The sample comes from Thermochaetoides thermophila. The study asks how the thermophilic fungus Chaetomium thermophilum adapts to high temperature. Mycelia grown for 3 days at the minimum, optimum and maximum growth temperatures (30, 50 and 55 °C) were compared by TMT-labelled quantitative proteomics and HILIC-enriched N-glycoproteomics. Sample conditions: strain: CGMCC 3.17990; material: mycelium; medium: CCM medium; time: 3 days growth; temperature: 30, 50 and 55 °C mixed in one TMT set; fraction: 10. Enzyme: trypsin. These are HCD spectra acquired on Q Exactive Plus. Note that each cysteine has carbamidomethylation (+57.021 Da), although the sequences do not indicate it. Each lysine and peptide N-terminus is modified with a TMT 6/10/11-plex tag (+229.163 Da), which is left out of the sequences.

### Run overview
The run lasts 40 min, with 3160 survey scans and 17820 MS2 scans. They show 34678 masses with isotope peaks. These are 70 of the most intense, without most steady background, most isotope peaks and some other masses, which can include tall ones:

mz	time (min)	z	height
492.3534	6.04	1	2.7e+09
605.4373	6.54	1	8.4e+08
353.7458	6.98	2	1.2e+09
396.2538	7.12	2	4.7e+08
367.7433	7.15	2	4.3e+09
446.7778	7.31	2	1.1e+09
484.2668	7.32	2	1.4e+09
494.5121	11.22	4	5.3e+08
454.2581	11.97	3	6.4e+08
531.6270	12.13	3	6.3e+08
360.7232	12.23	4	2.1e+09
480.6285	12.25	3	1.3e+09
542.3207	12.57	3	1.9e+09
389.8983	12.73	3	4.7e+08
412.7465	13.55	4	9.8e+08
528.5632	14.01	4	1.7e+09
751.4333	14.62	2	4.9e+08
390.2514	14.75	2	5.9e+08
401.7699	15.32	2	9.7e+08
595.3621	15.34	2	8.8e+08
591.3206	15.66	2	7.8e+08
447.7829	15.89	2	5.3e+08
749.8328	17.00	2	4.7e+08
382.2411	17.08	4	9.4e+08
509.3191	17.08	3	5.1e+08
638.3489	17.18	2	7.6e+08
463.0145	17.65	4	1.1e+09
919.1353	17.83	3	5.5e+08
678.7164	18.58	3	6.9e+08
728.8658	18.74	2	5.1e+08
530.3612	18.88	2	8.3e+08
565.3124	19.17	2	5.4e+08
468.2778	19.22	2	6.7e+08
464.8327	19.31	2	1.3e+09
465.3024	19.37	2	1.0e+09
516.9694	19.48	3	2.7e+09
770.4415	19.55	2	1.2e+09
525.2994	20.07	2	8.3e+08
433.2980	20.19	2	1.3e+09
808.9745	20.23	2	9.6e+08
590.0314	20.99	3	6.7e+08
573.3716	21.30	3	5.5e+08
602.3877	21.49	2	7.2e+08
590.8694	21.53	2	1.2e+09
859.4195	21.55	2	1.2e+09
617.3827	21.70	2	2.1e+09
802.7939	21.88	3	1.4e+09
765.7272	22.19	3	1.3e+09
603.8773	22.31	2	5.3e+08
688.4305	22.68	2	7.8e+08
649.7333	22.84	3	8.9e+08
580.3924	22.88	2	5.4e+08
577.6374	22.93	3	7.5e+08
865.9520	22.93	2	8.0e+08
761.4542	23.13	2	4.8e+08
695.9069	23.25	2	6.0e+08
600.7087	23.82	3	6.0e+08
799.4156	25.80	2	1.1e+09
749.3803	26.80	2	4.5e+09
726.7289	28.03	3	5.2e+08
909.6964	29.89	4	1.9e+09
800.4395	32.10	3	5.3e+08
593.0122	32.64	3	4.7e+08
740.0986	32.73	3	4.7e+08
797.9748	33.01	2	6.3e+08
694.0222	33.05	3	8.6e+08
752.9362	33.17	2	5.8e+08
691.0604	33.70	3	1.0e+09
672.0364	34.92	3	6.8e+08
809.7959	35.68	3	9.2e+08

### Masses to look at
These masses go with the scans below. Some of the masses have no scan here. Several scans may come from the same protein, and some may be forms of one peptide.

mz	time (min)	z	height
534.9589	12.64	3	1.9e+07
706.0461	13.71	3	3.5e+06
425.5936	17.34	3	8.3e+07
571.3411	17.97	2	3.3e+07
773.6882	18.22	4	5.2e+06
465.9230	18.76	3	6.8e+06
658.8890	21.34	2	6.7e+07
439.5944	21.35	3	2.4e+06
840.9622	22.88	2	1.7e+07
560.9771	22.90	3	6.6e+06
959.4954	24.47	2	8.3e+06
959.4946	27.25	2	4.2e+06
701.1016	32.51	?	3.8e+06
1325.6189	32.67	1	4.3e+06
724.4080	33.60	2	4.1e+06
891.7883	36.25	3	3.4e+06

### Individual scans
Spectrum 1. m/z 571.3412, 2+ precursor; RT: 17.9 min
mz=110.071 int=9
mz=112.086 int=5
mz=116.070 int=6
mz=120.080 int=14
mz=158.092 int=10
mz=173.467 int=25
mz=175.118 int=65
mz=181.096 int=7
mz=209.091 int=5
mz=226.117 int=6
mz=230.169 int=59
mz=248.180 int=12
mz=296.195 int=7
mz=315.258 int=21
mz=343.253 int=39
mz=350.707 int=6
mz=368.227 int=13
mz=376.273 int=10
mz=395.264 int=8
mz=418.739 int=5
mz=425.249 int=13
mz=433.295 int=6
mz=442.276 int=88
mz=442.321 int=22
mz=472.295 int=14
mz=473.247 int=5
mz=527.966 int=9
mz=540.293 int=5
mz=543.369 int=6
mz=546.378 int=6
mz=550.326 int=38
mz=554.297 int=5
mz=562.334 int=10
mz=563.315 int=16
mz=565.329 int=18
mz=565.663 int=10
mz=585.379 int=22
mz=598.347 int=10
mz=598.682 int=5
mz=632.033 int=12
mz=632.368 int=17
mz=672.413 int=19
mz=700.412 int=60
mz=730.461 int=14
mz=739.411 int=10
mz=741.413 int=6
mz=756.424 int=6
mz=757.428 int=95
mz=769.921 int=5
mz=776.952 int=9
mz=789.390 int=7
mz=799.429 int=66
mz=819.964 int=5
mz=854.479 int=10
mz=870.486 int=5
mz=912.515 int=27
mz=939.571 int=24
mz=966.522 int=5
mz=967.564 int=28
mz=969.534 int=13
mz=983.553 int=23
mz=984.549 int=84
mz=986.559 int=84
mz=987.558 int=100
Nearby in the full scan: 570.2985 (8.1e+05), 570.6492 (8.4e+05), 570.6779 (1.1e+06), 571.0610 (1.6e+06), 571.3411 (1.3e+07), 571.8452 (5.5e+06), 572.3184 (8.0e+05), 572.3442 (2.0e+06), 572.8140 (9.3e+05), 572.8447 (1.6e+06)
Putative peptide: IVEEGPLR (prob. 98%)
Source protein: Glycylpeptide N-tetradecanoyltransferase (CTHT_0018070, G0S2Q3, Chaetomium thermophilum)
Fragment ions: 112.09: R-NH3 immonium | 158.09: y1-NH3 | 175.12: y1 | 230.17: whole tag | 315.26: a1 | 343.25: b1 | 368.23: y3-NH3 | 425.25: y4-NH3 | 442.28: y4 | 442.32: b2 | 543.37: a3 | 554.30: y5-NH3 | 562.33: precursor-H2O++ | 672.41: a4 | 700.41: b4 | 739.41: b5-H2O | 757.43: b5 | 799.43: y7 | 854.48: b6 | 939.57: a7 | 967.56: b7

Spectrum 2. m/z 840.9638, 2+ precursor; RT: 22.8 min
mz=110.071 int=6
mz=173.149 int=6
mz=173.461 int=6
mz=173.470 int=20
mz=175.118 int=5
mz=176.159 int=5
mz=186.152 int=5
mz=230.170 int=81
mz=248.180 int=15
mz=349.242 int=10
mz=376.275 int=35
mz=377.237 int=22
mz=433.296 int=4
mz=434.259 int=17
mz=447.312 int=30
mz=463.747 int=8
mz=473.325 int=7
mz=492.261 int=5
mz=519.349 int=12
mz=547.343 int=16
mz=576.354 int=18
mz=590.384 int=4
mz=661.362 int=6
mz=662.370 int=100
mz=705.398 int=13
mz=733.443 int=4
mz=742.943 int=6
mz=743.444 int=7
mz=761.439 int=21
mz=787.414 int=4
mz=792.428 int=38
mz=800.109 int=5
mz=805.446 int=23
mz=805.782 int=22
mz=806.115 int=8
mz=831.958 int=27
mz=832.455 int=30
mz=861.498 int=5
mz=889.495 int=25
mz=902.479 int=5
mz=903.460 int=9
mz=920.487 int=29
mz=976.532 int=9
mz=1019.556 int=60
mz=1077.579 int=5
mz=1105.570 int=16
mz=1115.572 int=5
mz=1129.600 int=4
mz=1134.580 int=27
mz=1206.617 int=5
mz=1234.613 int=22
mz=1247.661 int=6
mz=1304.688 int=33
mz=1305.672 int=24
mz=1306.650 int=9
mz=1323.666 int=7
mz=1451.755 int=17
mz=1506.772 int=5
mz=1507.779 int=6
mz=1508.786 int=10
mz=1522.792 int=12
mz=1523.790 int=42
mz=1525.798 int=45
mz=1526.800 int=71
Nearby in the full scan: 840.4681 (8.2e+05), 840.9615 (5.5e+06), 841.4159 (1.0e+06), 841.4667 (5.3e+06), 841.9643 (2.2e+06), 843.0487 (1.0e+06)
Putative peptide: FGLDVQSEEAK (prob. 99%)
Source protein: SAP domain-containing protein (CTHT_0068190, G0SH02, Chaetomium thermophilum)
Fragment ions: 230.17: whole tag | 349.24: a1 | 376.28: y1 | 377.24: b1 | 434.26: b2 | 447.31: y2 | 519.35: a3 | 547.34: b3 | 576.35: y3 | 662.37: b4 | 705.40: y4 | 733.44: a5 | 761.44: b5 | 792.43: y5 | 831.96: precursor-H2O++ | 832.46: precursor-NH3++ | 861.50: a6 | 889.50: b6 | 902.48: y6-H2O | 903.46: y6-NH3 | 920.49: y6 | 976.53: b7 | 1019.56: y7 | 1077.58: a8 | 1105.57: b8 | 1134.58: y8 | 1206.62: a9 | 1234.61: b9 | 1247.66: y9 | 1304.69: y10

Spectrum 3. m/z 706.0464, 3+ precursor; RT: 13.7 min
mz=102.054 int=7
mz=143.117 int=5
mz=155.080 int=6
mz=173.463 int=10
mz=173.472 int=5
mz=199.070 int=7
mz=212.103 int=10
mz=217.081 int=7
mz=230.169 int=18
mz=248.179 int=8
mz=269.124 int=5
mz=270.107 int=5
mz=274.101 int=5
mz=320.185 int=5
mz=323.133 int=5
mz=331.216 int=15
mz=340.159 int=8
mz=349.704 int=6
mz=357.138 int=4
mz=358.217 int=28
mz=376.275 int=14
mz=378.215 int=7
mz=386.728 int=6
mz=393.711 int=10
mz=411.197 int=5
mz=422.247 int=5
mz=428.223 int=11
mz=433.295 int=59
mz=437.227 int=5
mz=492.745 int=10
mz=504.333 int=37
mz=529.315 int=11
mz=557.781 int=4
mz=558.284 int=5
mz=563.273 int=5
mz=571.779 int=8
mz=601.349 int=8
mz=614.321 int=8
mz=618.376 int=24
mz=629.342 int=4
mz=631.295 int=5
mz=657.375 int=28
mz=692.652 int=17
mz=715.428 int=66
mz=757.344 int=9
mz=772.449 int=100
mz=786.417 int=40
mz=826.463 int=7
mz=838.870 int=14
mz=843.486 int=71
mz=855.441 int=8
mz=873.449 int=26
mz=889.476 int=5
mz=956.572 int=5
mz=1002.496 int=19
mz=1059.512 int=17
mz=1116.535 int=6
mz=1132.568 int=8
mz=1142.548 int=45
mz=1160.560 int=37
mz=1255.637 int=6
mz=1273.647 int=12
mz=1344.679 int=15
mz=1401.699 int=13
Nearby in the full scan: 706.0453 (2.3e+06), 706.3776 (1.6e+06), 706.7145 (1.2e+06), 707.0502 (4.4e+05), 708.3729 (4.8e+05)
Putative peptide: TPTQESEGTIAGPNAGK (prob. 99%)
Source protein: ATP-binding cassette transporter protein YOR1-like protein (CTHT_0062200, G0SE28, Chaetomium thermophilum)
Fragment ions: 102.05: E immonium | 155.08: int(GP) | 199.07: int(ES-H2O) | 212.10: int(PN) | 217.08: int(ES) | 230.17: whole tag | 269.12: int(GPN) | 274.10: int(SEG) | 331.22: b1 | 340.16: int(AGPN) | 349.70: y5-NH3++ | 358.22: y5++ | 376.28: y1 | 378.22: y6-NH3++ | 386.73: y6++ | 422.25: y7++ | 433.30: y2 | 504.33: y3 | 529.32: b3 | 601.35: y4-NH3 | 618.38: y4 | 657.38: b4 | 715.43: y5 | 772.45: y6 | 786.42: b5 | 826.46: y7-NH3 | 843.49: y7 | 855.44: b6-H2O | 873.45: b6 | 956.57: y8 | 1002.50: b7 | 1059.51: b8 | 1132.57: a9 | 1142.55: b9-H2O | 1160.56: b9 | 1255.64: b10-H2O | 1273.65: b10 | 1344.68: b11 | 1401.70: b12

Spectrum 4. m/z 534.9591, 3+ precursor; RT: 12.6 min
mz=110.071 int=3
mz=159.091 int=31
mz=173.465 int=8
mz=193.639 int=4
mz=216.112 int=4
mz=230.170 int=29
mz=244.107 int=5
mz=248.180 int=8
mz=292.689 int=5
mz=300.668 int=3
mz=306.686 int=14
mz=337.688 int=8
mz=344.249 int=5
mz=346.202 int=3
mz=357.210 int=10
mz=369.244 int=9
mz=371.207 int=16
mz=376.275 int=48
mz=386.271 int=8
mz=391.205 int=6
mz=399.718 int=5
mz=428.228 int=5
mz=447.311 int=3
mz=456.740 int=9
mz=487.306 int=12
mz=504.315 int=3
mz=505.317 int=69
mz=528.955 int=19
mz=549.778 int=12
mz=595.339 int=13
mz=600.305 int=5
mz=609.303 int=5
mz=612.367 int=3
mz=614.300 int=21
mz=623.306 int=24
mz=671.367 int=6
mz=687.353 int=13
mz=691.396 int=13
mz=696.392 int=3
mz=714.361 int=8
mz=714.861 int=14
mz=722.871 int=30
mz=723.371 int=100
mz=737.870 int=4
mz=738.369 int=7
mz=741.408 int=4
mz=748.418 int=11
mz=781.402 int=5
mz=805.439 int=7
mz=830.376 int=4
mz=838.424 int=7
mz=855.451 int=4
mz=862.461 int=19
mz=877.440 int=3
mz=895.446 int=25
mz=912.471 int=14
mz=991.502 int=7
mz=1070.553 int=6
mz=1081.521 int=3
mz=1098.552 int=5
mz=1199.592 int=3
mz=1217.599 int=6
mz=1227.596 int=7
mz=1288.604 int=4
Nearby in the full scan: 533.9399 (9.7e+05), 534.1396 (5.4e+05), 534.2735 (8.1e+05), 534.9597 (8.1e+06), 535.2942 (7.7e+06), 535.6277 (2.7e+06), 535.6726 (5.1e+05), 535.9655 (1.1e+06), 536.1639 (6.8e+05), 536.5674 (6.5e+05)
Putative peptide: RPEEGGGWEK (prob. 99%)
Source protein: Serum paraoxonase/arylesterase-like protein (CTHT_0068650, G0SH45, Chaetomium thermophilum)
Fragment ions: 159.09: W immonium | 193.64: b1++ | 216.11: int(GW-CO) | 230.17: whole tag | 244.11: int(GW) | 306.69: b3++ | 337.69: y3-NH3++ | 346.20: y3++ | 371.21: b4++ | 376.28: y1 | 386.27: b1 | 391.21: b5-NH3++ | 399.72: b5++ | 428.23: b6++ | 456.74: b7++ | 487.31: y2-H2O | 505.32: y2 | 528.96: precursor-H2O+++ | 549.78: b8++ | 595.34: b3-NH3 | 609.30: y9++ | 612.37: b3 | 614.30: b9++ | 691.40: y3 | 741.41: b4 | 748.42: y4 | 781.40: b5-NH3 | 805.44: y5 | 838.42: b6-NH3 | 855.45: b6 | 862.46: y6 | 895.45: b7-NH3 | 912.47: b7 | 991.50: y7 | 1070.55: a8 | 1081.52: b8-NH3 | 1098.55: b8 | 1199.59: y9-H2O | 1217.60: y9 | 1227.60: b9

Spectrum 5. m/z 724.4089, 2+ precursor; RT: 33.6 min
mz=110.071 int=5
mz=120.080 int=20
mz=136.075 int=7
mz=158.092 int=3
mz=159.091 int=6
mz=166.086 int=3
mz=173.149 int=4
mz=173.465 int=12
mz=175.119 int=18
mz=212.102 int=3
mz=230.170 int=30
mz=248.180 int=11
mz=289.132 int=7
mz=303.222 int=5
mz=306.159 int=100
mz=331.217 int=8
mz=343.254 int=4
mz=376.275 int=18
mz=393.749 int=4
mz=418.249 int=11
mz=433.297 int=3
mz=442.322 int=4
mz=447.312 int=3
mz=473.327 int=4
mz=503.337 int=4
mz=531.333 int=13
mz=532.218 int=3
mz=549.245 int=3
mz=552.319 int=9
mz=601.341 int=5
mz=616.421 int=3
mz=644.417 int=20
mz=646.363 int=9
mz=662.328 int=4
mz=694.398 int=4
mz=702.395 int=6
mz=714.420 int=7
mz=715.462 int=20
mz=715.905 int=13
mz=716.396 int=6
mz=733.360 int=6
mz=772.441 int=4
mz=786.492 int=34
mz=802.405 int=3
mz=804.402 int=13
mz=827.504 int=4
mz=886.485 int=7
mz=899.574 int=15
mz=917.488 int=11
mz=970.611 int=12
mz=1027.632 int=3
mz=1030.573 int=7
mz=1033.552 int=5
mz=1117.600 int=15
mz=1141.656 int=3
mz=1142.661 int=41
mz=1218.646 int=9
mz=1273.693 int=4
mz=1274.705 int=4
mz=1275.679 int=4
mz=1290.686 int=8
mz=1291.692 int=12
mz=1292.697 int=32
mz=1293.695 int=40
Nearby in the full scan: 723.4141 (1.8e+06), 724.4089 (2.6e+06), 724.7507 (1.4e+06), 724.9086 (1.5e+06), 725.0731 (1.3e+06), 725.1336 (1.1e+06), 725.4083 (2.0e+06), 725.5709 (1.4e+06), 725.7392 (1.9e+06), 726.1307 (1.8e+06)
Putative peptide: TSLLAALAGDMR (prob. 99%)
Source protein: ATP-binding cassette transporter protein YOR1-like protein (CTHT_0062200, G0SE28, Chaetomium thermophilum)
Fragment ions: 158.09: y1-NH3 | 175.12: y1 | 230.17: whole tag | 289.13: y2-NH3 | 303.22: a1 | 306.16: y2 | 331.22: b1 | 418.25: b2 | 503.34: a3 | 531.33: b3 | 532.22: y5-NH3 | 549.25: y5 | 616.42: a4 | 644.42: b4 | 662.33: y6 | 733.36: y7 | 786.49: b6 | 804.40: y8 | 899.57: b7 | 917.49: y9 | 970.61: b8 | 1027.63: b9 | 1030.57: y10 | 1117.60: y11 | 1142.66: b10 | 1273.69: b11 | 1274.71: b11 iso1

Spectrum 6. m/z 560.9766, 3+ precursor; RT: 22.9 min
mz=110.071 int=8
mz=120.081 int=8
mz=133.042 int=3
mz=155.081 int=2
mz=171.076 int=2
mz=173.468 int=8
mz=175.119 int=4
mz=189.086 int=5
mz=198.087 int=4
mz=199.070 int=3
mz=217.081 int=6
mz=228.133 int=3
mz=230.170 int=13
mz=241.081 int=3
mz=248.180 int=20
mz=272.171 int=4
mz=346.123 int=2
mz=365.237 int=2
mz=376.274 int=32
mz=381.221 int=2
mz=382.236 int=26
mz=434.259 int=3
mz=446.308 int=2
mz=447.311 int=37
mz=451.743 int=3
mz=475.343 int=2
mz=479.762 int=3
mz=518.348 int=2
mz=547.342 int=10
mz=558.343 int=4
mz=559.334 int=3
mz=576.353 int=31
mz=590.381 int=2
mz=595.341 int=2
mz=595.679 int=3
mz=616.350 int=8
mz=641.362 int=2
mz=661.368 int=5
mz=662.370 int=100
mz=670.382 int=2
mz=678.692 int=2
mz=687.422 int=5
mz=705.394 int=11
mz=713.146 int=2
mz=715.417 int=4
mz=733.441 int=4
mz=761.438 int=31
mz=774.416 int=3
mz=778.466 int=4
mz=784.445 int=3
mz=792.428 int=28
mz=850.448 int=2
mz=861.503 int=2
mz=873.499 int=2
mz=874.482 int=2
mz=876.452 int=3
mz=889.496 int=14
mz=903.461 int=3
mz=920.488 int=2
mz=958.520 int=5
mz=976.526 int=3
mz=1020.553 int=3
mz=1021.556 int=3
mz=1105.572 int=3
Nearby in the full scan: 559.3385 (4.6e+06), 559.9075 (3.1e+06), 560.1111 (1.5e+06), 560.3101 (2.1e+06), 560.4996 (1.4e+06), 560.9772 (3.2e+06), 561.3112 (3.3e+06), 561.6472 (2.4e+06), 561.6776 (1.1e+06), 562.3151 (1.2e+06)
The same neutral mass as scan 2, in a different charge state and at about the same time. Shared peaks include that scan's b7, b8, y1, y2, y3, y4, y5 and y6.
Putative peptide: FGLDVQSEEAK (prob. 99%)
Source protein: SAP domain-containing protein (CTHT_0068190, G0SH02, Chaetomium thermophilum)
Fragment ions: 120.08: F immonium | 189.09: int(SE-CO) | 199.07: int(SE-H2O) | 217.08: int(SE) | 228.13: int(VQ) | 230.17: whole tag | 346.12: int(SEE) | 376.27: y1 | 434.26: b2 | 447.31: y2 | 451.74: y6-H2O++ | 547.34: b3 | 558.34: y3-H2O | 576.35: y3 | 662.37: b4 | 705.39: y4 | 733.44: a5 | 761.44: b5 | 774.42: y5-H2O | 792.43: y5 | 861.50: a6 | 889.50: b6 | 903.46: y6-NH3 | 920.49: y6 | 958.52: b7-H2O | 976.53: b7 | 1105.57: b8

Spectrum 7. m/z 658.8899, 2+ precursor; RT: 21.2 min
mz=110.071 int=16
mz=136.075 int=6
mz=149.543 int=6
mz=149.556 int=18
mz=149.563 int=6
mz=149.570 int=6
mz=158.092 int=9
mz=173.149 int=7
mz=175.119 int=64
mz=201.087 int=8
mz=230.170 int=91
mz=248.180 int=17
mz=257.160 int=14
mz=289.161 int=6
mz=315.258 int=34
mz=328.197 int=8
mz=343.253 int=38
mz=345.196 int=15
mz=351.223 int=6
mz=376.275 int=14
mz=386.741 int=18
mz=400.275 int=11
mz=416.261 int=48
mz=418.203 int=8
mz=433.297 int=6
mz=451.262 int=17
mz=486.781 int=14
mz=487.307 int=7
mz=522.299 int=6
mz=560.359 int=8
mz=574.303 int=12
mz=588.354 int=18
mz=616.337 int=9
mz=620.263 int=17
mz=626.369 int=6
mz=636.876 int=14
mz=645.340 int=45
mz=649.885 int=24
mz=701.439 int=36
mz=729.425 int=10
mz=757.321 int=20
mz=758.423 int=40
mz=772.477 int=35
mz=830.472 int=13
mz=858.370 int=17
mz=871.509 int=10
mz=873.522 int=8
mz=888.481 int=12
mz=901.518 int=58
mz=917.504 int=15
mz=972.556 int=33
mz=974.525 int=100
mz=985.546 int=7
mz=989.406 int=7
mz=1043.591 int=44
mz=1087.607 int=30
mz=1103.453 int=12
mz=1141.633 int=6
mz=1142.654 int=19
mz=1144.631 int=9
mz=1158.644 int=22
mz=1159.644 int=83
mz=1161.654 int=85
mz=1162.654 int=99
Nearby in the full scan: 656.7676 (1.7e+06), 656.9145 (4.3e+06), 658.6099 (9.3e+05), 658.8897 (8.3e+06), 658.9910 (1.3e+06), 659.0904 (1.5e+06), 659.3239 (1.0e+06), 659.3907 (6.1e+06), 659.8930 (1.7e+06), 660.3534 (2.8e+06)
Putative peptide: IGSTLAEAAVR (prob. 99%)
Source protein: Putative heat shock protein (CTHT_0008010, G0RZX9, Chaetomium thermophilum)
Fragment ions: 158.09: y1-NH3 | 175.12: y1 | 201.09: int(AE) | 230.17: whole tag | 257.16: y2-NH3 | 315.26: a1 | 328.20: y3-NH3 | 343.25: b1 | 400.28: b2 | 416.26: y4 | 487.31: b3 | 560.36: a4 | 588.35: b4 | 616.34: y6 | 649.89: precursor-H2O++ | 701.44: b5 | 729.43: y7 | 772.48: b6 | 830.47: y8 | 873.52: a7 | 901.52: b7 | 917.50: y9 | 972.56: b8 | 974.53: y10 | 1043.59: b9 | 1142.65: b10

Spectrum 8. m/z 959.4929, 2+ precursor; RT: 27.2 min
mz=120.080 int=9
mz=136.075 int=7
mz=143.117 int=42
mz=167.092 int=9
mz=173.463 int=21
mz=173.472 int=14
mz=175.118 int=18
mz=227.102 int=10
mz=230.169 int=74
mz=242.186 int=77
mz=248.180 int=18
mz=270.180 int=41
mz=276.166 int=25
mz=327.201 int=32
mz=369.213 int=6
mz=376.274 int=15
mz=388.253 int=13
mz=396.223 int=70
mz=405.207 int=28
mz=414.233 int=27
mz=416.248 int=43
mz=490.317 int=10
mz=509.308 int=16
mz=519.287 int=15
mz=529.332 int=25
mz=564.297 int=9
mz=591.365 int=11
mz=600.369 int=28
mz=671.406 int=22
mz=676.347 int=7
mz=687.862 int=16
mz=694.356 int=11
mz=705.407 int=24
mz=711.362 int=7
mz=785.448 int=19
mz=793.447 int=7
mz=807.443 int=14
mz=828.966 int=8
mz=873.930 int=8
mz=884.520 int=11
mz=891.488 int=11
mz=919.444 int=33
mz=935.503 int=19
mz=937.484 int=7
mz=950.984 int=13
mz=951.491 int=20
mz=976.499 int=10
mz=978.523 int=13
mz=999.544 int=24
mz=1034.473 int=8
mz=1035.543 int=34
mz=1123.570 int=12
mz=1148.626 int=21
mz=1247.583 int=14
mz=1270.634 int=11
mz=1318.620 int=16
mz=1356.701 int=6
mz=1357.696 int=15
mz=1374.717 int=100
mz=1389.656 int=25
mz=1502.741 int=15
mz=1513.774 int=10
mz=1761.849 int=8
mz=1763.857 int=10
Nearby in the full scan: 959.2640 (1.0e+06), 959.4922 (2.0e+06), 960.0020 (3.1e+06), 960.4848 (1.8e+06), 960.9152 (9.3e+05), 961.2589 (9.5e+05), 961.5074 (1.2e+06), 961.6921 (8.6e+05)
Putative peptide: WLAANVN(deam)QTVADETR (prob. 99%)
Source protein: Triosephosphate isomerase (CTHT_0025650, G0S613, Chaetomium thermophilum)
Fragment ions: 175.12: y1 | 230.17: whole tag | 276.17: y2 | 388.25: a1 | 405.21: y3 | 416.25: b1 | 529.33: b2 | 600.37: b3 | 671.41: b4 | 785.45: b5 | 884.52: b6 | 919.44: y8 | 950.98: precursor-NH3++ | 951.49: precursor-NH3++ iso1 | 999.54: b7 | 1034.47: y9 | 1247.58: y11 | 1318.62: y12 | 1389.66: y13 | 1502.74: y14 | 1513.77: b12

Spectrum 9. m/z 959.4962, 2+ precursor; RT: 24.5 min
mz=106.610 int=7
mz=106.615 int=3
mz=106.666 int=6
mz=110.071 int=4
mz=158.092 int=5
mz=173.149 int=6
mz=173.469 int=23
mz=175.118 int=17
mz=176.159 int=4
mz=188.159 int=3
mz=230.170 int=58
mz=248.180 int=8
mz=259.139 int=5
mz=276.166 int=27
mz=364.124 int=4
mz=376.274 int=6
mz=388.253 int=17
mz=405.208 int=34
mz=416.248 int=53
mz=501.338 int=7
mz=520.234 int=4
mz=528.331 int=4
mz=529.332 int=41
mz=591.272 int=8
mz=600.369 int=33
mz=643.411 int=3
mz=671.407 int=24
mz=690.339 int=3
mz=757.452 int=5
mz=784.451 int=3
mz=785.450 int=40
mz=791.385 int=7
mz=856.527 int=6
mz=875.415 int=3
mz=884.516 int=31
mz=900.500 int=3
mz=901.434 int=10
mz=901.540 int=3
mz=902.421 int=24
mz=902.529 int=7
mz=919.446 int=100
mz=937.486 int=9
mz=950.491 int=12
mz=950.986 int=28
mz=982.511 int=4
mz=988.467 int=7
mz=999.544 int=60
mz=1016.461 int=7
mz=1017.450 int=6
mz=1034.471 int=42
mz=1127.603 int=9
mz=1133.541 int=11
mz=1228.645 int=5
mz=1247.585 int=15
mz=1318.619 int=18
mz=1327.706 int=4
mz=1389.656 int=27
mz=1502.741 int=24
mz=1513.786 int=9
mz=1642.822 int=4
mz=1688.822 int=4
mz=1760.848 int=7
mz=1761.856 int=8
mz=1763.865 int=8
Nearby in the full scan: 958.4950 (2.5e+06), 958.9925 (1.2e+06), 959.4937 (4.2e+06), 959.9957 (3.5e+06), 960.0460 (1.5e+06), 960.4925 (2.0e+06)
The same precursor as scan 8, but 3 min earlier. The peaks in common include scan 8's y2, y3, y8, y9, y11, y12, y13 and y14.
Putative peptide: WLAANVN(deam)QTVADETR (prob. 99%)
Source protein: Triosephosphate isomerase (CTHT_0025650, G0S613, Chaetomium thermophilum)
Fragment ions: 158.09: y1-NH3 | 175.12: y1 | 230.17: whole tag | 259.14: y2-NH3 | 276.17: y2 | 388.25: a1 | 405.21: y3 | 416.25: b1 | 501.34: a2 | 520.23: y4 | 529.33: b2 | 591.27: y5 | 600.37: b3 | 643.41: a4 | 671.41: b4 | 690.34: y6 | 757.45: a5 | 785.45: b5 | 791.39: y7 | 856.53: a6 | 884.52: b6 | 901.43: y8-H2O | 902.42: y8-NH3 | 919.45: y8 | 950.49: precursor-H2O++ | 950.99: precursor-NH3++ | 982.51: b7-NH3 | 999.54: b7 | 1016.46: y9-H2O | 1017.45: y9-NH3 | 1034.47: y9 | 1127.60: b8 | 1133.54: y10 | 1228.65: b9 | 1247.59: y11 | 1318.62: y12 | 1327.71: b10 | 1389.66: y13 | 1502.74: y14 | 1513.79: b12 | 1642.82: b13

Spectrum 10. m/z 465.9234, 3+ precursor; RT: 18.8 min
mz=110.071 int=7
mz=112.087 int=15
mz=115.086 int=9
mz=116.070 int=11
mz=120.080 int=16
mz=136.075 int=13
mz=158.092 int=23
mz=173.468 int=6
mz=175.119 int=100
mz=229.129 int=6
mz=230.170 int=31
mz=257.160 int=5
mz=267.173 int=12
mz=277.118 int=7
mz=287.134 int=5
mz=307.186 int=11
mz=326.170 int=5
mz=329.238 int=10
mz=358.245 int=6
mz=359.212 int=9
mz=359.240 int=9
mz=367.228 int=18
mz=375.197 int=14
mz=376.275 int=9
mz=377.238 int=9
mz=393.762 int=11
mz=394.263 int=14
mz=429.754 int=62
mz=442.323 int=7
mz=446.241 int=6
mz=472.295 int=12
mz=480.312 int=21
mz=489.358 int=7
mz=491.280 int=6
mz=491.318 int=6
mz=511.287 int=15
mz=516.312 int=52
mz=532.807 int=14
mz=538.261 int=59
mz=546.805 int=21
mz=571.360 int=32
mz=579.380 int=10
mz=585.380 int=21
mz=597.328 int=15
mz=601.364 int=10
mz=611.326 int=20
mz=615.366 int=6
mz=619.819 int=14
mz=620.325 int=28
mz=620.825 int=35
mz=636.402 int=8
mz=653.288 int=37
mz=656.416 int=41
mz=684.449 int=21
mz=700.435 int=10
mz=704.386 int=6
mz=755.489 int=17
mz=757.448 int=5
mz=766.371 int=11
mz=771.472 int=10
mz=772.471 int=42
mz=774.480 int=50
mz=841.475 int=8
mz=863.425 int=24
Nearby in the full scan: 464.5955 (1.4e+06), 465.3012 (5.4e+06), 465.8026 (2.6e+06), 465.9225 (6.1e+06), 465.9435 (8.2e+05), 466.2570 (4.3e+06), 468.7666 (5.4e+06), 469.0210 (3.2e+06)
Putative peptide: FRPLDYAER (prob. 99%)
Source protein: 60S ribosomal protein L2-like protein (CTHT_0023090, G0S4P8, Chaetomium thermophilum)
Fragment ions: 112.09: R-NH3 immonium | 120.08: F immonium | 136.08: Y immonium | 158.09: y1-NH3 | 175.12: y1 | 230.17: whole tag | 267.17: b2++ | 287.13: y2-NH3 | 307.19: b3-NH3++ | 326.17: int(PLD) | 375.20: y3 | 377.24: b1 | 429.75: b5++ | 511.29: b6++ | 516.31: b2-NH3 | 538.26: y4 | 546.81: b7++ | 611.33: b8++ | 653.29: y5 | 766.37: y6 | 841.48: b5-NH3 | 863.43: y7

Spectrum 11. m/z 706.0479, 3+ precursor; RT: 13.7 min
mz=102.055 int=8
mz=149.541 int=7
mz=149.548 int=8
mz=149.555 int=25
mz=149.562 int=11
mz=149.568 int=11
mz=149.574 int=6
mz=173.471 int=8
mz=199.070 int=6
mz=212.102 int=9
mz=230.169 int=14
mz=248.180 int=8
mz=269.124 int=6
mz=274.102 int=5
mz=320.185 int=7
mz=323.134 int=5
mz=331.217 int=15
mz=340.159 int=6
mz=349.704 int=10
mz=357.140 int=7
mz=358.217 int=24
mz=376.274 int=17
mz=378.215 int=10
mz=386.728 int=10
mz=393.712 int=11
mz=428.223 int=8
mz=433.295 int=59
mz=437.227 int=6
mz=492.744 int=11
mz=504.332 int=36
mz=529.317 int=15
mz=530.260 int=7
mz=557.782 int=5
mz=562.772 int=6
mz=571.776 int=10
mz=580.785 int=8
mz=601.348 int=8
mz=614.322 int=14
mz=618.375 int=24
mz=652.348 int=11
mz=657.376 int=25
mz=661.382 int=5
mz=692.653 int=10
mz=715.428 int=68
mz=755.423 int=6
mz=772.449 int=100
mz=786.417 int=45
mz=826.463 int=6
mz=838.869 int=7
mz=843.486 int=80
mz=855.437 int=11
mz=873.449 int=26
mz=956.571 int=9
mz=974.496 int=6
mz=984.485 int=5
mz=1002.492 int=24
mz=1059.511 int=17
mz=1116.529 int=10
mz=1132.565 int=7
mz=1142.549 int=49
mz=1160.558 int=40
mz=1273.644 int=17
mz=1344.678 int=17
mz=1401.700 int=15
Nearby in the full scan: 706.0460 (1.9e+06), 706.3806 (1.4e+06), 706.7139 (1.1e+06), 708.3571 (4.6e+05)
Same precursor as scan 3 and at about the same time. Recurring here: that scan's y3, y4, y5, y5++, y6, y6++, y7 and y8.
Putative peptide: TPTQESEGTIAGPNAGK (prob. 99%)
Source protein: ATP-binding cassette transporter protein YOR1-like protein (CTHT_0062200, G0SE28, Chaetomium thermophilum)
Fragment ions: 102.06: E immonium | 212.10: int(PN) | 230.17: whole tag | 269.12: int(GPN) | 274.10: int(SEG) | 331.22: b1 | 340.16: int(AGPN) | 349.70: y5-NH3++ | 358.22: y5++ | 376.27: y1 | 378.22: y6-NH3++ | 386.73: y6++ | 433.30: y2 | 504.33: y3 | 529.32: b3 | 601.35: y4-NH3 | 618.38: y4 | 657.38: b4 | 715.43: y5 | 755.42: y6-NH3 | 772.45: y6 | 786.42: b5 | 826.46: y7-NH3 | 843.49: y7 | 855.44: b6-H2O | 873.45: b6 | 956.57: y8 | 974.50: a7 | 984.49: b7-H2O | 1002.49: b7 | 1059.51: b8 | 1132.57: a9 | 1142.55: b9-H2O | 1160.56: b9 | 1273.64: b10 | 1344.68: b11 | 1401.70: b12

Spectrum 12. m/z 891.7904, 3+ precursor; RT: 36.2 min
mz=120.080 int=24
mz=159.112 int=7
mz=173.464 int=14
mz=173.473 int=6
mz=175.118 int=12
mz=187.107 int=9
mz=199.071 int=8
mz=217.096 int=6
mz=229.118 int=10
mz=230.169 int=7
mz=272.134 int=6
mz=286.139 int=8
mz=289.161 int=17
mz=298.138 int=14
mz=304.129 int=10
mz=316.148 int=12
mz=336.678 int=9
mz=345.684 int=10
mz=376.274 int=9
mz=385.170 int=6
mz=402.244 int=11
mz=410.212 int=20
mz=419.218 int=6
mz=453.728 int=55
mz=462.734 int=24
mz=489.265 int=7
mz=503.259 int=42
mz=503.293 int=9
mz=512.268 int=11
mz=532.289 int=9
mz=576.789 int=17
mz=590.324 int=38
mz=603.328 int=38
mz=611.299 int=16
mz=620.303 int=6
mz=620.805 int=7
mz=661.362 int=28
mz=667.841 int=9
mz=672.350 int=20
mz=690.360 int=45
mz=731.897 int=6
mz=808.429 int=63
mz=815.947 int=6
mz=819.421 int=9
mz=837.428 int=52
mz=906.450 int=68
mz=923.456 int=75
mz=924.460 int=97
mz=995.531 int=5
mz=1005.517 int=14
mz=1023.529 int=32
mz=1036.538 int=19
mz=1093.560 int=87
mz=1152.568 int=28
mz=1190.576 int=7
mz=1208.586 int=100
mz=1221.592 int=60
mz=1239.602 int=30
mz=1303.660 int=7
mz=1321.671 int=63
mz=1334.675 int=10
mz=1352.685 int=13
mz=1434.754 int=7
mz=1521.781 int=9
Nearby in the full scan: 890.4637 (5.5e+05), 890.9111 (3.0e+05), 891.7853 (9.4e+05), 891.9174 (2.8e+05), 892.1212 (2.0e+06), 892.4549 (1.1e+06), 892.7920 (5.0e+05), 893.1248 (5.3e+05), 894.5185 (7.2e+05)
Putative peptide: STNASFSVESLIDGLDFASTINR (prob. 99%)
Source protein: Putative heat shock protein (CTHT_0008010, G0RZX9, Chaetomium thermophilum)
Fragment ions: 120.08: F immonium | 159.11: int(SV-CO) | 175.12: y1 | 187.11: int(SV) | 229.12: int(VE) | 230.17: whole tag | 272.13: y2-NH3 | 286.14: int(IDG) | 289.16: y2 | 298.14: int(SVE-H2O) | 316.15: int(SVE) | 402.24: y3 | 503.29: y4 | 532.29: b3 | 590.32: y5 | 603.33: b4 | 661.36: y6 | 672.35: b5-H2O | 690.36: b5 | 808.43: y7 | 819.42: b6-H2O | 837.43: b6 | 906.45: b7-H2O | 923.46: y8 | 924.46: b7 | 995.53: a8 | 1005.52: b8-H2O | 1023.53: b8 | 1036.54: y9 | 1093.56: y10 | 1152.57: b9 | 1190.58: y11-H2O | 1208.59: y11 | 1221.59: b10-H2O | 1239.60: b10 | 1303.66: y12-H2O | 1321.67: y12 | 1334.68: b11-H2O | 1352.69: b11 | 1434.75: y13 | 1521.78: y14

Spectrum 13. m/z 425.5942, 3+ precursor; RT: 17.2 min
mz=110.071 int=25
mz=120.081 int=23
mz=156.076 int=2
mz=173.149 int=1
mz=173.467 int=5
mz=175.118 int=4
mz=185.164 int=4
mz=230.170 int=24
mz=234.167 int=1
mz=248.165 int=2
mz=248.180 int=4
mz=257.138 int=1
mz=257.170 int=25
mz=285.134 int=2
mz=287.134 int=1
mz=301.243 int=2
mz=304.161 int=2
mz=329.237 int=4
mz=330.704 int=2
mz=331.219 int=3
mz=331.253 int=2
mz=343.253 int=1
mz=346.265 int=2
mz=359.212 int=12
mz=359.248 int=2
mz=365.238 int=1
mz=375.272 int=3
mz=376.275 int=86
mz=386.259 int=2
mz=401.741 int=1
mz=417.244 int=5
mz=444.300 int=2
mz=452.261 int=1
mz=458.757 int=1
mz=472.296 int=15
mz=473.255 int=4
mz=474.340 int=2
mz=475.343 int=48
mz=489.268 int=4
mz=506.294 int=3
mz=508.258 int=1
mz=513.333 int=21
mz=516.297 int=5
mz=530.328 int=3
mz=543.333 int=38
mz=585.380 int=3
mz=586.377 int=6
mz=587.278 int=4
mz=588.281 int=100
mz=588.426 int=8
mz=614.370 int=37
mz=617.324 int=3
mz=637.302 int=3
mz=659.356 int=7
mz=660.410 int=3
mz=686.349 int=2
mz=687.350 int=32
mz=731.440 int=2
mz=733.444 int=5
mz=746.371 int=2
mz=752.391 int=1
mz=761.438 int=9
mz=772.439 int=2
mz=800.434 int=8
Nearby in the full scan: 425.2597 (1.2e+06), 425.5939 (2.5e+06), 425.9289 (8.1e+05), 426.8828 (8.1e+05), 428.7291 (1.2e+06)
Putative peptide: EGGDVLVK (prob. 90%)
Source protein: Putative heat shock protein (CTHT_0008010, G0RZX9, Chaetomium thermophilum)
Fragment ions: 230.17: whole tag | 331.22: a1 | 359.21: b1 | 359.25: y1-NH3 | 376.28: y1 | 473.26: b3 | 475.34: y2 | 588.28: b4 | 588.43: y3 | 659.36: a5 | 687.35: b5 | 772.44: a6 | 800.43: b6
Apparently also in the isolation window: ELAAFHK, charge 3, m/z 425.26; its peaks: 472.30: b2 | 513.33: y2 | 543.33: b3 | 614.37: b4 | 731.44: y4 | 761.44: b5

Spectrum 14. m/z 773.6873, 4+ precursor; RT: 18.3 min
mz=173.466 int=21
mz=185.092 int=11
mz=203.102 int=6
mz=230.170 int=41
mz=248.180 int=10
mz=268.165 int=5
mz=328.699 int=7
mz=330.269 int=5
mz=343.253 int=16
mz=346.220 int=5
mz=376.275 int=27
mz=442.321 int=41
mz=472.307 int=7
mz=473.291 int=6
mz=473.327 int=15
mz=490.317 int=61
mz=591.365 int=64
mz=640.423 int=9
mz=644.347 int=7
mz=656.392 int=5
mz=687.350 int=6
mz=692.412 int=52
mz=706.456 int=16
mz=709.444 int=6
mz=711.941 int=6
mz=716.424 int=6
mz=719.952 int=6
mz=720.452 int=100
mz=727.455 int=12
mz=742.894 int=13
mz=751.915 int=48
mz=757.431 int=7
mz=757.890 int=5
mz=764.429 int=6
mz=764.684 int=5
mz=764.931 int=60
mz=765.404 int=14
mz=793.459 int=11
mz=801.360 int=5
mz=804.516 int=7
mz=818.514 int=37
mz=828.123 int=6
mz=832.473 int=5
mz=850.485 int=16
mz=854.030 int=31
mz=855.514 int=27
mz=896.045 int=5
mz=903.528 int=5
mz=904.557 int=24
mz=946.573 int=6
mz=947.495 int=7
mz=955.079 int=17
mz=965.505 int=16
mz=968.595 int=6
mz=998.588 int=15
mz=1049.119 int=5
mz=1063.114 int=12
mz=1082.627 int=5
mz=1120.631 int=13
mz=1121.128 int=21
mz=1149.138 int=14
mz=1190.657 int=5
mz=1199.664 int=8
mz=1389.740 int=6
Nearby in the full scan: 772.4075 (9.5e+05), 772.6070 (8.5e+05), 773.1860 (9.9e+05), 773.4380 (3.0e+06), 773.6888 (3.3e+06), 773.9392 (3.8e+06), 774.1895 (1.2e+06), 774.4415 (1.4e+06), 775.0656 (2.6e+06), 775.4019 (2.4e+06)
Putative peptide: none found

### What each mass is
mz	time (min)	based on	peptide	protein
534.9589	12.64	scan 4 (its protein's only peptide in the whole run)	RPEEGGGWEK	Serum paraoxonase/arylesterase-like protein (G0SH45) (rests on one peptide)
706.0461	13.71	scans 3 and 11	TPTQESEGTIAGPNAGK	ATP-binding cassette transporter protein YOR1-like protein (G0SE28)
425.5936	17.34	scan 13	EGGDVLVK	Putative heat shock protein (G0RZX9)
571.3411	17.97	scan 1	IVEEGPLR	Glycylpeptide N-tetradecanoyltransferase (G0S2Q3)
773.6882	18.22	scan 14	no label	-
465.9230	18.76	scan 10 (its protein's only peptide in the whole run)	FRPLDYAER	60S ribosomal protein L2-like protein (G0S4P8) (rests on one peptide)
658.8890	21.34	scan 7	IGSTLAEAAVR	Putative heat shock protein (G0RZX9)
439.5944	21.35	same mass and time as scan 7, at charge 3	IGSTLAEAAVR	Putative heat shock protein (G0RZX9)
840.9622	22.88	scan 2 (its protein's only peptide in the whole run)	FGLDVQSEEAK	SAP domain-containing protein (G0SH02) (rests on one peptide)
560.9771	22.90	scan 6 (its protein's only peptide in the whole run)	FGLDVQSEEAK	SAP domain-containing protein (G0SH02) (rests on one peptide)
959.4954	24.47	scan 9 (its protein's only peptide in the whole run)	WLAANVN(deam)QTVADETR	Triosephosphate isomerase (G0S613) (rests on one peptide)
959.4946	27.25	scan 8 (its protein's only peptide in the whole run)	WLAANVN(deam)QTVADETR	Triosephosphate isomerase (G0S613) (rests on one peptide)
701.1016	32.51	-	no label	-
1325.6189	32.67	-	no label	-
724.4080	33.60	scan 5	TSLLAALAGDMR	ATP-binding cassette transporter protein YOR1-like protein (G0SE28)
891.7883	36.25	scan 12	STNASFSVESLIDGLDFASTINR	Putative heat shock protein (G0RZX9)

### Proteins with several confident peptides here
- Scans 3, 5 and 11: 2 peptides of ATP-binding cassette transporter protein YOR1-like protein (CTHT_0062200, G0SE28, Chaetomium thermophilum). These scans cover residues 535-551 and 613-624 of its 1449 residues.
- Scans 7, 12 and 13: 3 peptides of Putative heat shock protein (CTHT_0008010, G0RZX9, Chaetomium thermophilum). These scans cover residues 291-313, 463-470 and 529-539 of its 578 residues.